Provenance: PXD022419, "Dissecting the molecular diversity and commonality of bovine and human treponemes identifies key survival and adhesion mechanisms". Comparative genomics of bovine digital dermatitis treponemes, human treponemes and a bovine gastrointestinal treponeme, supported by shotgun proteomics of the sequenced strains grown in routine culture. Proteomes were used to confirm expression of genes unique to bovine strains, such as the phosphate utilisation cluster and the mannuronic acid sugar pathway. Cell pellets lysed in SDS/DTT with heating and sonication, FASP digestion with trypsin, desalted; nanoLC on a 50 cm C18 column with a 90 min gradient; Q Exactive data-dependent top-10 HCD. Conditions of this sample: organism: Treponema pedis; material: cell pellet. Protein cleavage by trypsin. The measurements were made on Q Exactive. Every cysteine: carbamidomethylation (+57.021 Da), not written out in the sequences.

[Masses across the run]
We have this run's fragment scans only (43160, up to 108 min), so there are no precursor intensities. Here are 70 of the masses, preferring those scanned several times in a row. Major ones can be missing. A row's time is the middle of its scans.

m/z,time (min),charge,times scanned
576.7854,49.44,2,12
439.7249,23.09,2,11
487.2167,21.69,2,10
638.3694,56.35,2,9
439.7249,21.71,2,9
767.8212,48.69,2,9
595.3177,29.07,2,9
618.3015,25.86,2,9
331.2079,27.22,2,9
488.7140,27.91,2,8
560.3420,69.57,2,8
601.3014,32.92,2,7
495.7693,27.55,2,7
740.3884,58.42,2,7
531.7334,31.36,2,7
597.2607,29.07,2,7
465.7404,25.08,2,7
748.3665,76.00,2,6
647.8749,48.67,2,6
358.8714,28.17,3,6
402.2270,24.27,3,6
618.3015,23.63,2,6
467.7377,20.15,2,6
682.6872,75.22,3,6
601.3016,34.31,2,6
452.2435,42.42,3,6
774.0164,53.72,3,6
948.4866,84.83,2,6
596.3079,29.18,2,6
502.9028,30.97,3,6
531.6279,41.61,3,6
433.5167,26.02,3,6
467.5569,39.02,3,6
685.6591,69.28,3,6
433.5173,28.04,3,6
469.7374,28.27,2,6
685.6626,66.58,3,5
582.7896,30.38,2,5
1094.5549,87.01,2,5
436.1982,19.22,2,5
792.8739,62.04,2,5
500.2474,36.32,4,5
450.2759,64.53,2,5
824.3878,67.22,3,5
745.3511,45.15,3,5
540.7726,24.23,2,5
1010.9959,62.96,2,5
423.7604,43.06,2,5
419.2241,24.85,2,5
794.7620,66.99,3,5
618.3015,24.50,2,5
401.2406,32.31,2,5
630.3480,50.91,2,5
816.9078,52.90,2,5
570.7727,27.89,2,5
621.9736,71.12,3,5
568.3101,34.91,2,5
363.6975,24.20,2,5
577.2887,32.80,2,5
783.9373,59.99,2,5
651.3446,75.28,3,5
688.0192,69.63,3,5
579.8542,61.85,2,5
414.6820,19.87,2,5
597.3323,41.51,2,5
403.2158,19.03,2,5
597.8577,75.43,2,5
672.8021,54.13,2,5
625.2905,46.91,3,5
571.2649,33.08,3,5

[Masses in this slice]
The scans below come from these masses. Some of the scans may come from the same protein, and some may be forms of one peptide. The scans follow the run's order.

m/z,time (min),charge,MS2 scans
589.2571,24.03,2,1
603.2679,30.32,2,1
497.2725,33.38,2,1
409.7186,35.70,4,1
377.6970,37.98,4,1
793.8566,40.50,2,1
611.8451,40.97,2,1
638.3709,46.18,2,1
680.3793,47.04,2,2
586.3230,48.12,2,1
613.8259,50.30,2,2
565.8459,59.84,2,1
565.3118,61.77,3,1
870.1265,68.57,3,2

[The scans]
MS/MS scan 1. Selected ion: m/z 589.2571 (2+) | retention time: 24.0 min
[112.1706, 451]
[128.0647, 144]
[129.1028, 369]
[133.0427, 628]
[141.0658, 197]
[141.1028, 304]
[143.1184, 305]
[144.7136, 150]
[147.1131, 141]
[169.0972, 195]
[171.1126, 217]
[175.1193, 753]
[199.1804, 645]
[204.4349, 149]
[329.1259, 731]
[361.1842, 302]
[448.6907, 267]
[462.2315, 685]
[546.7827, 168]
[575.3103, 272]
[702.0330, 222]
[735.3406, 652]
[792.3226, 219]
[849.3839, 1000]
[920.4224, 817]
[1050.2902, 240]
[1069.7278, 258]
Interpretation: CPANCITGER (0.99)
From: NADH dehydrogenase (Quinone) (TPE_0918, S6A890, Treponema pedis)
Peak identities:
| m/z | ion |
|---|---|
| 133.0427 | a1+ |
| 141.1028 | internal PA-CO |
| 169.0972 | internal PA |
| 175.1193 | y1+ |
| 329.1259 | b3+ |
| 361.1842 | y3+ |
| 462.2315 | y4+ |
| 575.3103 | y5+ |
| 735.3406 | y6+ |
| 849.3839 | y7+ |
| 920.4224 | y8+ |

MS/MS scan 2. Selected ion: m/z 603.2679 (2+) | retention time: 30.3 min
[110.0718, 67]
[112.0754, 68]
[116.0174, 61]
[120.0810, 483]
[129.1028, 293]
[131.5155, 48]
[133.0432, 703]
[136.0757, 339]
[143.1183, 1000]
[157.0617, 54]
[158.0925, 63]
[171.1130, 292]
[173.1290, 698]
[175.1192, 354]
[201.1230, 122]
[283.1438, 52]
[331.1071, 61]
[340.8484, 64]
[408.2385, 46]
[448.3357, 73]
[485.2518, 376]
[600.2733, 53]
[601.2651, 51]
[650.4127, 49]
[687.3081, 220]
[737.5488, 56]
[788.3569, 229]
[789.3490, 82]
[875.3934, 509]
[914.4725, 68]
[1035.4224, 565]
Interpretation: AVCSTSDFYR (0.99)
From: Aldehyde oxidase and xanthine dehydrogenase (TPE_1114, S5ZTZ1, Treponema pedis)
Peak identities:
| m/z | ion |
|---|---|
| 120.0810 | F immonium |
| 133.0432 | C(cam) immonium |
| 136.0757 | Y immonium |
| 143.1183 | a2+ |
| 158.0925 | y1-NH3+ |
| 171.1130 | b2+ |
| 175.1192 | y1+ |
| 485.2518 | y3+ |
| 600.2733 | y4+ |
| 687.3081 | y5+ |
| 788.3569 | y6+ |
| 875.3934 | y7+ |
| 1035.4224 | y8+ |

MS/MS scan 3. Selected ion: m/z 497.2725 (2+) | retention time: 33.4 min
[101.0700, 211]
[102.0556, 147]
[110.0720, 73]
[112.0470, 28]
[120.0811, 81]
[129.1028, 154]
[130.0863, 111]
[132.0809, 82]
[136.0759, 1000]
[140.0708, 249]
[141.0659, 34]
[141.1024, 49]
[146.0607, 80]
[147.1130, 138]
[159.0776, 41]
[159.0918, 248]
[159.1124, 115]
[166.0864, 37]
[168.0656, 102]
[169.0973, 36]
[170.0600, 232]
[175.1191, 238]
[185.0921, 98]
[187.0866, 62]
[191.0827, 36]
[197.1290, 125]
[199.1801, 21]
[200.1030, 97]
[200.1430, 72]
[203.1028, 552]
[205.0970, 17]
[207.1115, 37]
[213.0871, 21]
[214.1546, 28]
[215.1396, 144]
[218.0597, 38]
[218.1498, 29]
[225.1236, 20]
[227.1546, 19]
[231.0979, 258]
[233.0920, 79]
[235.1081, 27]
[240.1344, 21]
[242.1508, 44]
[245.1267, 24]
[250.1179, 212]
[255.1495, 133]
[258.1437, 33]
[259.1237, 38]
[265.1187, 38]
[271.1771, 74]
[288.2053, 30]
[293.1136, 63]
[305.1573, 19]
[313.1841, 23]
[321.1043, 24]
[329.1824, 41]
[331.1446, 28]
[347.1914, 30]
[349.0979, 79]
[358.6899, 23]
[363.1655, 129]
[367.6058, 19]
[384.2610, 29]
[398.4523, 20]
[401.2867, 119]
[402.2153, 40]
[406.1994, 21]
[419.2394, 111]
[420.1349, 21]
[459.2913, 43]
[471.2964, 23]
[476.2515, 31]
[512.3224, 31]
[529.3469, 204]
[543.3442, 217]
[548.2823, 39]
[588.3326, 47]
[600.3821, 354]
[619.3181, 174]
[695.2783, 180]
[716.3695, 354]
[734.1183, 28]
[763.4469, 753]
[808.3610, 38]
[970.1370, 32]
Interpretation: TEYAQIIR (0.99)
From: Aldehyde oxidase and xanthine dehydrogenase (TPE_1114, S5ZTZ1, Treponema pedis)
Peak identities:
| m/z | ion |
|---|---|
| 101.0700 | Q immonium |
| 102.0556 | E immonium |
| 136.0759 | Y immonium |
| 175.1191 | y1+ |
| 203.1028 | a2+ |
| 213.0871 | b2-H2O+ |
| 231.0979 | b2+ |
| 271.1771 | y2-NH3+ |
| 288.2053 | y2+ |
| 363.1655 | internal YAQ |
| 384.2610 | y3-NH3+ |
| 401.2867 | y3+ |
| 476.2515 | internal YAQI |
| 512.3224 | y4-NH3+ |
| 529.3469 | y4+ |
| 600.3821 | y5+ |
| 763.4469 | y6+ |
Further peaks fit a co-eluting peptide: NYPAEPFR, 2+, precursor 497.24. Ions: y3+ 419.2394, y4+ 548.2823, y5+ 619.3181, y6+ 716.3695

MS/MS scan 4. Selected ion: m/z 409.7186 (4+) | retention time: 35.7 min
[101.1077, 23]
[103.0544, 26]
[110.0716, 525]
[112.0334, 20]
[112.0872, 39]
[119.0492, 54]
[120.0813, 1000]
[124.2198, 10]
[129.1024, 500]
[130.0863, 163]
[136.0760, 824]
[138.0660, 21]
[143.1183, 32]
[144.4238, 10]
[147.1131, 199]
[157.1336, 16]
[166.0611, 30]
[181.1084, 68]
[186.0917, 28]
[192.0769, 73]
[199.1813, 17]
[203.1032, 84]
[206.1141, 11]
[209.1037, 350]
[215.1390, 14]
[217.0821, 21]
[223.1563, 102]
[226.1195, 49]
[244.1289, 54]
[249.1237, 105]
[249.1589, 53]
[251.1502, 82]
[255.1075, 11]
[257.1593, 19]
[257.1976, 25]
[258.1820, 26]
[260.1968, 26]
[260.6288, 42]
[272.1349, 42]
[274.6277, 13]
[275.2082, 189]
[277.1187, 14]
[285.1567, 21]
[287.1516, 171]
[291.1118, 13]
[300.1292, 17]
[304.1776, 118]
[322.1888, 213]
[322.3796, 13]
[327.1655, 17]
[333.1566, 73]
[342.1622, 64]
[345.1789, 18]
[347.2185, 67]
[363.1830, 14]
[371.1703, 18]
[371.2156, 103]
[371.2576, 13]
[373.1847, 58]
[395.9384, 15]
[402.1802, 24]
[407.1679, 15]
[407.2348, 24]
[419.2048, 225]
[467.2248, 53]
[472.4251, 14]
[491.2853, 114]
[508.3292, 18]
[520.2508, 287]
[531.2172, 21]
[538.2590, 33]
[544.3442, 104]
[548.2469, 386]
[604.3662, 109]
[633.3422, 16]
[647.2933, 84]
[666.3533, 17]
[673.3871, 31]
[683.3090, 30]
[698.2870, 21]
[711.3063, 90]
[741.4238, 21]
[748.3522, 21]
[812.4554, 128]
Interpretation: FRDEYIAHITDKK (0.99)
From: NADH dehydrogenase (Quinone) (TPE_0918, S6A890, Treponema pedis)
Peak identities:
| m/z | ion |
|---|---|
| 101.1077 | K immonium |
| 110.0716 | H immonium |
| 112.0872 | R-NH3 immonium |
| 120.0813 | F immonium |
| 129.1024 | y1-H2O+ |
| 130.0863 | y1-NH3+ |
| 136.0760 | Y immonium |
| 147.1131 | y1+ |
| 181.1084 | internal AH-CO |
| 209.1037 | internal AH |
| 215.1390 | internal IT |
| 217.0821 | internal TD |
| 223.1563 | internal HI-CO |
| 244.1289 | internal DK |
| 251.1502 | internal HI |
| 257.1976 | y2-H2O+ |
| 258.1820 | y2-NH3+ |
| 272.1349 | internal RD |
| 274.6277 | b4++ |
| 275.2082 | y2+ |
| 287.1516 | b2-NH3+ |
| 304.1776 | b2+ |
| 322.1888 | internal IAH |
| 327.1655 | internal TDK-H2O |
| 345.1789 | internal TDK |
| 371.2156 | y6++ |
| 402.1802 | b3-NH3+ |
| 419.2048 | b3+ |
| 467.2248 | internal HITD |
| 491.2853 | y4+ |
| 520.2508 | a4+ |
| 531.2172 | b4-NH3+ |
| 548.2469 | b4+ |
| 604.3662 | y5+ |
| 711.3063 | b5+ |
| 741.4238 | y6+ |
| 812.4554 | y7+ |

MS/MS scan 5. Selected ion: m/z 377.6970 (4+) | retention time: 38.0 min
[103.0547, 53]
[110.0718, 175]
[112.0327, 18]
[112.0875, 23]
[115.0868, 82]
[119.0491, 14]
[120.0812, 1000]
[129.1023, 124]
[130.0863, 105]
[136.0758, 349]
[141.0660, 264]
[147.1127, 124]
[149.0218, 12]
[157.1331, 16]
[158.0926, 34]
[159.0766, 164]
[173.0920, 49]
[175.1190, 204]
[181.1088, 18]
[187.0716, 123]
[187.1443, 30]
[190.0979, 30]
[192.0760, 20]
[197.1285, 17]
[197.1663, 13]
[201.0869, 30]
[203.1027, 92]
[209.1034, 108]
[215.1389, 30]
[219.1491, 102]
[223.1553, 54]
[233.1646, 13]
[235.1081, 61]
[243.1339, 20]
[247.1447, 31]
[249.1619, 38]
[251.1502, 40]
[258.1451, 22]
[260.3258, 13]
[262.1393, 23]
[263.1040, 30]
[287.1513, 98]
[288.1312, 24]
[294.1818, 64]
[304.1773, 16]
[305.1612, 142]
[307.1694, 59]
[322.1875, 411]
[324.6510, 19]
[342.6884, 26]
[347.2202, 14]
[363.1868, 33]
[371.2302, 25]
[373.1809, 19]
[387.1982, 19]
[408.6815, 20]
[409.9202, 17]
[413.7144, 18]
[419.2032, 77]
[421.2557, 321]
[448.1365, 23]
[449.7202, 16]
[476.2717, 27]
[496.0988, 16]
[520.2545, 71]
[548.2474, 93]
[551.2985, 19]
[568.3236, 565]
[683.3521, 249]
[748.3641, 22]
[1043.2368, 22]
Against scan 4, this peptide measures about 128.09 Da lighter. Recurring here: that scan's b2+, b3+, b4+ and y1+. Shifted by that mass, divided by the ion's charge: scan 4's y5+ to 476.2717 (y4+ here), y6++ to 307.1694 (y5++ here).
Interpretation: FRDEYIAHITDK (0.90)
From: NADH dehydrogenase (Quinone) (TPE_0918, S6A890, Treponema pedis)
Peak identities:
| m/z | ion |
|---|---|
| 110.0718 | H immonium |
| 112.0875 | R-NH3 immonium |
| 120.0812 | F immonium |
| 129.1023 | y1-H2O+ |
| 130.0863 | y1-NH3+ |
| 136.0758 | Y immonium |
| 147.1127 | y1+ |
| 173.0920 | y3-H2O++ |
| 262.1393 | y2+ |
| 287.1513 | b2-NH3+ |
| 304.1773 | b2+ |
| 307.1694 | y5++ |
| 322.1875 | internal IAH |
| 342.6884 | y6++ |
| 363.1868 | y3+ |
| 419.2032 | b3+ |
| 476.2717 | y4+ |
| 520.2545 | a4+ |
| 548.2474 | b4+ |

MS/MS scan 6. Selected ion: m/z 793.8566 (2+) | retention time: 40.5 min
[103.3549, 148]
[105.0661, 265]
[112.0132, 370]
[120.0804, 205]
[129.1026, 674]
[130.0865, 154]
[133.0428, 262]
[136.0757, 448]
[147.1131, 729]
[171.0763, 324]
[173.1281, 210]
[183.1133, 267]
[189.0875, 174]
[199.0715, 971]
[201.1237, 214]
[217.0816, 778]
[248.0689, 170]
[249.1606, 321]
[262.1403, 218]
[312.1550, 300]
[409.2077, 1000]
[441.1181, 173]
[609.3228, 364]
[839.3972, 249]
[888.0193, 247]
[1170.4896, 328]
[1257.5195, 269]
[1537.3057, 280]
Interpretation: ESLSCGNTESIFDK (0.99)
From: Aldehyde oxidase and xanthine dehydrogenase (TPE_1114, S5ZTZ1, Treponema pedis)
Peak identities:
| m/z | ion |
|---|---|
| 120.0804 | F immonium |
| 129.1026 | y1-H2O+ |
| 130.0865 | y1-NH3+ |
| 133.0428 | C(cam) immonium |
| 147.1131 | y1+ |
| 173.1281 | internal SL-CO |
| 183.1133 | internal SL-H2O |
| 189.0875 | a2+ |
| 199.0715 | b2-H2O+ |
| 201.1237 | internal SL |
| 217.0816 | b2+ |
| 248.0689 | internal SC |
| 262.1403 | y2+ |
| 312.1550 | b3-H2O+ |
| 409.2077 | y3+ |
| 609.3228 | y5+ |
| 1170.4896 | y10+ |
| 1257.5195 | y11+ |

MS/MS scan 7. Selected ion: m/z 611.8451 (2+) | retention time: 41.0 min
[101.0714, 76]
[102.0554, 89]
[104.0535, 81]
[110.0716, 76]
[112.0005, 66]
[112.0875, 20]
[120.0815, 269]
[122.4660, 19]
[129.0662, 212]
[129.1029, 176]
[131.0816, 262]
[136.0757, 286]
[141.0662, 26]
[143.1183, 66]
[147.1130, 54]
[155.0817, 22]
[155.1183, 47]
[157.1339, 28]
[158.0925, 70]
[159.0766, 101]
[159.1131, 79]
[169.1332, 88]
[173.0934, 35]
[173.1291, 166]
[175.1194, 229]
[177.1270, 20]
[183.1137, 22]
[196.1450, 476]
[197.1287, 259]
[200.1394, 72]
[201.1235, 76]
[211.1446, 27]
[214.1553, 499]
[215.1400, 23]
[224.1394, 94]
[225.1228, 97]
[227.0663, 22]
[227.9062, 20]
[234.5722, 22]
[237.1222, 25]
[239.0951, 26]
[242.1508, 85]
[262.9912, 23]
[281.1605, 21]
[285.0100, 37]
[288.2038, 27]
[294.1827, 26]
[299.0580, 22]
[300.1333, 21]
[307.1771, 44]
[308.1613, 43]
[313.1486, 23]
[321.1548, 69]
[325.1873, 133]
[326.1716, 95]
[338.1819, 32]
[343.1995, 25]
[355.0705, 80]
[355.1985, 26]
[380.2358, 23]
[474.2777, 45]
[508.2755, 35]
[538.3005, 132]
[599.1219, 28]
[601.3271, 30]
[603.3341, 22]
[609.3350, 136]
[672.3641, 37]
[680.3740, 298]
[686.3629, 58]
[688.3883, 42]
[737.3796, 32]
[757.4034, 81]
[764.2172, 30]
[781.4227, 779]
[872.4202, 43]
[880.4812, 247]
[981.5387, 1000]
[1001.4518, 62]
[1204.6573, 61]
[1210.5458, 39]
Interpretation: QITVTAASLYR (0.99)
From: Aldehyde oxidase and xanthine dehydrogenase (TPE_1114, S5ZTZ1, Treponema pedis)
Peak identities:
| m/z | ion |
|---|---|
| 101.0714 | a1+ |
| 112.0875 | R-NH3 immonium |
| 131.0816 | internal AS-CO |
| 136.0757 | Y immonium |
| 141.0662 | internal AS-H2O |
| 155.0817 | internal TA-H2O |
| 158.0925 | y1-NH3+ |
| 159.0766 | internal AS |
| 173.0934 | internal TA |
| 173.1291 | internal TV-CO |
| 175.1194 | y1+ |
| 183.1137 | internal TV-H2O |
| 197.1287 | internal IT-H2O |
| 201.1235 | internal TV |
| 214.1553 | a2+ |
| 215.1400 | internal IT |
| 224.1394 | b2-H2O+ |
| 225.1228 | b2-NH3+ |
| 242.1508 | b2+ |
| 321.1548 | y2-NH3+ |
| 325.1873 | b3-H2O+ |
| 326.1716 | b3-NH3+ |
| 338.1819 | y2+ |
| 343.1995 | b3+ |
| 538.3005 | y4+ |
| 603.3341 | p-NH3++ |
| 609.3350 | y5+ |
| 680.3740 | y6+ |
| 781.4227 | y7+ |
| 981.5387 | y9+ |

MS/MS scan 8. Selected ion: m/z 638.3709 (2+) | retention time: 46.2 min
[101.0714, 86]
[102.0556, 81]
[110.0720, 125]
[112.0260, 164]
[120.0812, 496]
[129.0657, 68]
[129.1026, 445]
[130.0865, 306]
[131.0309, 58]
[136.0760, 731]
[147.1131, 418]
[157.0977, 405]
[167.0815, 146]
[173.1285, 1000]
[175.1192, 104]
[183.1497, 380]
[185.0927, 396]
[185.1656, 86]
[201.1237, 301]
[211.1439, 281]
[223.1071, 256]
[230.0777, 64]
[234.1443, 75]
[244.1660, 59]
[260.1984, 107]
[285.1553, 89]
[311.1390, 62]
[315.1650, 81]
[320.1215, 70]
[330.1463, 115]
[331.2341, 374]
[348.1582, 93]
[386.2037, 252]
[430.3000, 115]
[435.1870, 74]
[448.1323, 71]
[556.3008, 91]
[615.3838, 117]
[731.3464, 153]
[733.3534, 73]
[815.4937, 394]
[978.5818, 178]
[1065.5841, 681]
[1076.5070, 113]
Interpretation: LPSYSINAVAIK (0.99)
From: Aldehyde oxidase and xanthine dehydrogenase (TPE_1114, S5ZTZ1, Treponema pedis)
Peak identities:
| m/z | ion |
|---|---|
| 129.1026 | y1-H2O+ |
| 130.0865 | y1-NH3+ |
| 136.0760 | Y immonium |
| 147.1131 | y1+ |
| 183.1497 | a2+ |
| 211.1439 | b2+ |
| 260.1984 | y2+ |
| 285.1553 | internal NAV |
| 315.1650 | internal SIN |
| 330.1463 | internal PSY-H2O |
| 331.2341 | y3+ |
| 348.1582 | internal PSY |
| 386.2037 | internal SINA |
| 430.3000 | y4+ |
| 435.1870 | internal PSYS |
| 615.3838 | y6+ |
| 815.4937 | y8+ |
| 1065.5841 | y10+ |

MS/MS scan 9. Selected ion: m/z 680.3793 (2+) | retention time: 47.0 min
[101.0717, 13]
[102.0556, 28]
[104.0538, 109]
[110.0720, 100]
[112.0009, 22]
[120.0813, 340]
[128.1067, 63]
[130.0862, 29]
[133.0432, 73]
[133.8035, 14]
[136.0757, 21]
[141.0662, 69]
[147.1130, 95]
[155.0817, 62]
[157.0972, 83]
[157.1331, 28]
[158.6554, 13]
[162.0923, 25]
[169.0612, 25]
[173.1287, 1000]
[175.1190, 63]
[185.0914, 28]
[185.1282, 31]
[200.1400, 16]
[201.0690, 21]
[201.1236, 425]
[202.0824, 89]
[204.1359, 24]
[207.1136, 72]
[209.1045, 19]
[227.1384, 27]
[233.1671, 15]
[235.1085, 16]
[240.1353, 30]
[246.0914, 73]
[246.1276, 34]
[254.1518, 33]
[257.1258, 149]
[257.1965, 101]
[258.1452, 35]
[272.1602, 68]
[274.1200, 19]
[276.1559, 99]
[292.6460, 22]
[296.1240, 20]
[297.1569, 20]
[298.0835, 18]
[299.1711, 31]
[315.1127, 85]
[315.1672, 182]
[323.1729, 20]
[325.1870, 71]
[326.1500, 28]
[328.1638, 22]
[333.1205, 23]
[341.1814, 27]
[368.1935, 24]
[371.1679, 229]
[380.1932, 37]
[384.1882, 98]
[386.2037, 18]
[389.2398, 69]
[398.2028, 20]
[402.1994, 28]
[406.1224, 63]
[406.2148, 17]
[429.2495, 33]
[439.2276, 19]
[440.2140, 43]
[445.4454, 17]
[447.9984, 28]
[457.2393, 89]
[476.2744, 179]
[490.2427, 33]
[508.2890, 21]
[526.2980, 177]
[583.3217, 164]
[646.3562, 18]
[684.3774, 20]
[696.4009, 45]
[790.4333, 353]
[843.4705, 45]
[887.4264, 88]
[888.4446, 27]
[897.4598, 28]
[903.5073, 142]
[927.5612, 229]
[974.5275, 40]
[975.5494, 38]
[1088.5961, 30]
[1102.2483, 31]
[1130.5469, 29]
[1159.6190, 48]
Interpretation: SIANAISNISIEK (0.99)
From: Aldehyde oxidase and xanthine dehydrogenase (TPE_1114, S5ZTZ1, Treponema pedis)
Peak identities:
| m/z | ion |
|---|---|
| 102.0556 | E immonium |
| 130.0862 | y1-NH3+ |
| 147.1130 | y1+ |
| 157.1331 | internal IA-CO |
| 173.1287 | a2+ |
| 185.1282 | internal IA |
| 201.1236 | b2+ |
| 202.0824 | internal SN |
| 254.1518 | b3-H2O+ |
| 257.1258 | internal ANA |
| 258.1452 | y2-H2O+ |
| 272.1602 | b3+ |
| 276.1559 | y2+ |
| 297.1569 | internal ISN-H2O |
| 299.1711 | internal IAN |
| 315.1672 | internal ISN |
| 368.1935 | b4-H2O+ |
| 386.2037 | b4+ |
| 389.2398 | y3+ |
| 402.1994 | internal SNIS |
| 439.2276 | b5-H2O+ |
| 440.2140 | b5-NH3+ |
| 457.2393 | b5+ |
| 476.2744 | y4+ |
| 790.4333 | y7+ |
| 903.5073 | y8+ |
| 1088.5961 | y10+ |
Further peaks fit a co-eluting peptide: MNCIFLGPPGAGK, 2+, precursor 681.34. Ions: y2+ 204.1359, b2+ 246.0914, b3+ 406.1224, y5+ 429.2495, y6+ 526.2980, y7+ 583.3217, y8+ 696.4009, y9+ 843.4705

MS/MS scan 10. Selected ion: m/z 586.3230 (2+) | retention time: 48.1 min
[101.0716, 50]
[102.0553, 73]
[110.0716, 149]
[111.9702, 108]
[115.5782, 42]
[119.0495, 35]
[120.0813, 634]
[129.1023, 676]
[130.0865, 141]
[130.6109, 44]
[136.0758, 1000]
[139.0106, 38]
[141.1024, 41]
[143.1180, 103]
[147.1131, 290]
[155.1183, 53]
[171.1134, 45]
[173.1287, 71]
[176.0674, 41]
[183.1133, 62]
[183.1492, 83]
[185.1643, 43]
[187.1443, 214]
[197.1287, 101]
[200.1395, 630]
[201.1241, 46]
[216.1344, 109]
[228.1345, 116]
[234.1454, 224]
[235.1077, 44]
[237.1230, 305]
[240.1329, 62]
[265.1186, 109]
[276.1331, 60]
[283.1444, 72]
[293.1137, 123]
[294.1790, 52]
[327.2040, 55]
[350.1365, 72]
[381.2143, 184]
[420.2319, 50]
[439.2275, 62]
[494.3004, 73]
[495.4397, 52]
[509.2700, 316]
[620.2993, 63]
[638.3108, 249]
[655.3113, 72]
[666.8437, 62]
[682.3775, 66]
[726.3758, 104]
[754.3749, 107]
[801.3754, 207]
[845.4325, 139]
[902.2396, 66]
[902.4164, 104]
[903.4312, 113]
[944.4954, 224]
Interpretation: NIVYSTFSLK (0.95)
From: Aldehyde oxidase and xanthine dehydrogenase (TPE_1114, S5ZTZ1, Treponema pedis)
Peak identities:
| m/z | ion |
|---|---|
| 120.0813 | F immonium |
| 129.1023 | y1-H2O+ |
| 130.0865 | y1-NH3+ |
| 136.0758 | Y immonium |
| 147.1131 | y1+ |
| 200.1395 | a2+ |
| 228.1345 | b2+ |
| 327.2040 | b3+ |
| 494.3004 | y4+ |
| 682.3775 | y6+ |
| 845.4325 | y7+ |
| 944.4954 | y8+ |
Further peaks fit a co-eluting peptide: KFYESVVTYEGAFSK, 3+, precursor 585.63. Ions: y2+ 234.1454, y3+ 381.2143, y5+ 509.2700, y6+ 638.3108, b5+ 655.3113, b6+ 754.3749, y7+ 801.3754

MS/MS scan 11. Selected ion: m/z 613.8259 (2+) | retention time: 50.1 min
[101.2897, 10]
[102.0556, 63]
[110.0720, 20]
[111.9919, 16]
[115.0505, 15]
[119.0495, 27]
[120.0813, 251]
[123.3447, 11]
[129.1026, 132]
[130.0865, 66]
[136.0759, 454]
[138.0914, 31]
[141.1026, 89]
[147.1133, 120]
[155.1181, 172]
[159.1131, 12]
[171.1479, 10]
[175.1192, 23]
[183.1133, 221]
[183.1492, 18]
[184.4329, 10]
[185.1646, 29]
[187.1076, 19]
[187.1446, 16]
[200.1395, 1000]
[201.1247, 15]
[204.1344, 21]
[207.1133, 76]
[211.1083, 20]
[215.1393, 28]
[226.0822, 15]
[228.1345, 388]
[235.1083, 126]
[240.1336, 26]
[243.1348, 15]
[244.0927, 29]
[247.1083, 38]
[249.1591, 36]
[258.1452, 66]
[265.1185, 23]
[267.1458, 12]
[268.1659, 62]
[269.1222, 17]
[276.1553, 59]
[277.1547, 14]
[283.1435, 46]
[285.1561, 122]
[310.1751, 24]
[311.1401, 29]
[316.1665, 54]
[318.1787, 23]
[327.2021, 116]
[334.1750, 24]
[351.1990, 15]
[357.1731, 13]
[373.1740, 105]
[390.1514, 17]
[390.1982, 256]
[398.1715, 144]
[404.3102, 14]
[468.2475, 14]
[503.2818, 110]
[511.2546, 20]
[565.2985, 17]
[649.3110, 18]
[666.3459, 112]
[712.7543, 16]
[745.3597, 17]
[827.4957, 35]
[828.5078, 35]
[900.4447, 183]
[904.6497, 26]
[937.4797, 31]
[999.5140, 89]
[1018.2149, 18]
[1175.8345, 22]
Interpretation: NLVSFYINEK (0.99)
From: NADH dehydrogenase (Quinone) (TPE_0918, S6A890, Treponema pedis)
Peak identities:
| m/z | ion |
|---|---|
| 102.0556 | E immonium |
| 120.0813 | F immonium |
| 129.1026 | y1-H2O+ |
| 130.0865 | y1-NH3+ |
| 136.0759 | Y immonium |
| 147.1133 | y1+ |
| 159.1131 | internal VS-CO |
| 187.1076 | internal VS |
| 200.1395 | a2+ |
| 207.1133 | internal SF-CO |
| 211.1083 | b2-NH3+ |
| 226.0822 | internal NE-H2O |
| 228.1345 | b2+ |
| 235.1083 | internal SF |
| 244.0927 | internal NE |
| 249.1591 | internal YI-CO |
| 258.1452 | y2-H2O+ |
| 276.1553 | y2+ |
| 277.1547 | internal YI |
| 283.1435 | internal FY-CO |
| 310.1751 | b3-NH3+ |
| 311.1401 | internal FY |
| 316.1665 | internal VSF-H2O |
| 327.2021 | b3+ |
| 334.1750 | internal VSF |
| 373.1740 | y3-NH3+ |
| 390.1982 | y3+ |
| 398.1715 | internal SFY |
| 503.2818 | y4+ |
| 511.2546 | internal SFYI |
| 666.3459 | y5+ |
| 900.4447 | y7+ |
| 999.5140 | y8+ |

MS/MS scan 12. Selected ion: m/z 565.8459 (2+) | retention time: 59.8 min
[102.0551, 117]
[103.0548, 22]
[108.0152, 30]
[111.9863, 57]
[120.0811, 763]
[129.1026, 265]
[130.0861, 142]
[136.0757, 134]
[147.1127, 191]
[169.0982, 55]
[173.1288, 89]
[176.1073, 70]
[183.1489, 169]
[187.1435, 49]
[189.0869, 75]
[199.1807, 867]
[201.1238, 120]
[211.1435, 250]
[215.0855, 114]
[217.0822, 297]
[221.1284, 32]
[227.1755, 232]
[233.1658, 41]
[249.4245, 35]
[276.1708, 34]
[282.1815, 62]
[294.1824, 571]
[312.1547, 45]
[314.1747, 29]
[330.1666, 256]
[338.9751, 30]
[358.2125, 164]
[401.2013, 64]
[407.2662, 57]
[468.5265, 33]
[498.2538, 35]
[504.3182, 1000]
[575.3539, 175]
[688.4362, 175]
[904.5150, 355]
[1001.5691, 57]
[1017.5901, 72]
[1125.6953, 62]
Interpretation: ILSELAPLFK (0.99)
From: Aldehyde oxidase and xanthine dehydrogenase (TPE_1114, S5ZTZ1, Treponema pedis)
Peak identities:
| m/z | ion |
|---|---|
| 102.0551 | E immonium |
| 120.0811 | F immonium |
| 129.1026 | y1-H2O+ |
| 130.0861 | y1-NH3+ |
| 147.1127 | y1+ |
| 169.0982 | internal AP |
| 173.1288 | internal LS-CO |
| 183.1489 | internal PL-CO |
| 189.0869 | internal SE-CO |
| 199.1807 | a2+ |
| 201.1238 | internal LS |
| 211.1435 | internal PL |
| 217.0822 | internal SE |
| 227.1755 | b2+ |
| 276.1708 | y2-H2O+ |
| 282.1815 | internal LAP |
| 294.1824 | y2+ |
| 312.1547 | internal LSE-H2O |
| 330.1666 | internal LSE |
| 358.2125 | internal PLF |
| 401.2013 | internal SELA |
| 407.2662 | y3+ |
| 504.3182 | y4+ |
| 575.3539 | y5+ |
| 688.4362 | y6+ |
| 904.5150 | y8+ |
| 1017.5901 | y9+ |

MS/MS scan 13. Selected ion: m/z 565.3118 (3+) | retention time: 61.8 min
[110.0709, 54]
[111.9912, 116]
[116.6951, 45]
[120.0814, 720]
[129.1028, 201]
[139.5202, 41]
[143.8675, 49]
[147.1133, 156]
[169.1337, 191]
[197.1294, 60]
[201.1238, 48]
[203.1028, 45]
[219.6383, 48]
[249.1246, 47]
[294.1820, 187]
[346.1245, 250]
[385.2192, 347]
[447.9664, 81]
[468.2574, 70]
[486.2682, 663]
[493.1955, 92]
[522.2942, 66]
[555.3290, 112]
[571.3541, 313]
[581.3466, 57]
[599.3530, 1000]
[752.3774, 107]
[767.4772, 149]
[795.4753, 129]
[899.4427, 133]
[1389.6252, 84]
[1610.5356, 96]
Interpretation: RIDTLPVFTEDIFK (0.99)
From: Aldehyde oxidase and xanthine dehydrogenase (TPE_1114, S5ZTZ1, Treponema pedis)
Peak identities:
| m/z | ion |
|---|---|
| 120.0814 | F immonium |
| 129.1028 | y1-H2O+ |
| 147.1133 | y1+ |
| 169.1337 | internal PV-CO |
| 197.1294 | internal PV |
| 249.1246 | internal FT |
| 294.1820 | y2+ |
| 346.1245 | internal TED |
| 385.2192 | b3+ |
| 468.2574 | b4-H2O+ |
| 486.2682 | b4+ |
| 493.1955 | internal FTED |
| 522.2942 | y4+ |
| 571.3541 | a5+ |
| 581.3466 | b5-H2O+ |
| 599.3530 | b5+ |
| 752.3774 | y6+ |
| 767.4772 | a7+ |
| 795.4753 | b7+ |

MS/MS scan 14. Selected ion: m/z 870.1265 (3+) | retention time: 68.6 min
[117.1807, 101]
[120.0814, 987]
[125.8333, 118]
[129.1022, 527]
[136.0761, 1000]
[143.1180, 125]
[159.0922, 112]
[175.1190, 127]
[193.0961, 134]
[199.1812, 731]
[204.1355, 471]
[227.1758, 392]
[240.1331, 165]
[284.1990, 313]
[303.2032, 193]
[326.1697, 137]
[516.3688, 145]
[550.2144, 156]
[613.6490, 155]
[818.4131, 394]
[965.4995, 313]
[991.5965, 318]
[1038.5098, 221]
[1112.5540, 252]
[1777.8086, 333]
Interpretation: LLGIEKPDLPEGYAFFSAEDIVGK (0.90)
From: Aldehyde oxidase and xanthine dehydrogenase (TPE_1114, S5ZTZ1, Treponema pedis)
Peak identities:
| m/z | ion |
|---|---|
| 120.0814 | F immonium |
| 129.1022 | y1-H2O+ |
| 136.0761 | Y immonium |
| 199.1812 | a2+ |
| 204.1355 | y2+ |
| 227.1758 | b2+ |
| 284.1990 | b3+ |
| 303.2032 | y3+ |
| 326.1697 | internal PDL |
| 818.4131 | y8+ |
| 965.4995 | y9+ |
| 1112.5540 | y10+ |

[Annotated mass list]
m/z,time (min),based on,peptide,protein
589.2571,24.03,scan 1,CPANCITGER,NADH dehydrogenase (Quinone) (S6A890)
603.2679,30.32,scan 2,AVCSTSDFYR,Aldehyde oxidase and xanthine dehydrogenase (S5ZTZ1)
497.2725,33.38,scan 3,TEYAQIIR,Aldehyde oxidase and xanthine dehydrogenase (S5ZTZ1)
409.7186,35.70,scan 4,FRDEYIAHITDKK,NADH dehydrogenase (Quinone) (S6A890)
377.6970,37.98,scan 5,FRDEYIAHITDK,NADH dehydrogenase (Quinone) (S6A890)
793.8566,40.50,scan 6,ESLSCGNTESIFDK,Aldehyde oxidase and xanthine dehydrogenase (S5ZTZ1)
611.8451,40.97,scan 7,QITVTAASLYR,Aldehyde oxidase and xanthine dehydrogenase (S5ZTZ1)
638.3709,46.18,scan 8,LPSYSINAVAIK,Aldehyde oxidase and xanthine dehydrogenase (S5ZTZ1)
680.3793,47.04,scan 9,SIANAISNISIEK,Aldehyde oxidase and xanthine dehydrogenase (S5ZTZ1)
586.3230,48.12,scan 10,NIVYSTFSLK,Aldehyde oxidase and xanthine dehydrogenase (S5ZTZ1)
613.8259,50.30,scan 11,NLVSFYINEK,NADH dehydrogenase (Quinone) (S6A890)
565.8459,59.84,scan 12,ILSELAPLFK,Aldehyde oxidase and xanthine dehydrogenase (S5ZTZ1)
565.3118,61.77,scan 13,RIDTLPVFTEDIFK,Aldehyde oxidase and xanthine dehydrogenase (S5ZTZ1)
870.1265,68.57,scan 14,LLGIEKPDLPEGYAFFSAEDIVGK,Aldehyde oxidase and xanthine dehydrogenase (S5ZTZ1)

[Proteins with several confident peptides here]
- Scans 1, 4, 5 and 11: 4 peptides of NADH dehydrogenase (Quinone) (TPE_0918, S6A890, Treponema pedis). These scans cover residues 508-520, 528-537 and 548-557 of its 586 residues.
- Scans 2, 3, 6, 7, 8, 9, 10, 12, 13 and 14: 10 peptides of Aldehyde oxidase and xanthine dehydrogenase (TPE_1114, S5ZTZ1, Treponema pedis). These scans cover residues 14-21, 29-52, 87-96, 127-140, 143-152, 293-315, 384-393, 598-610 and 671-684 of its 695 residues.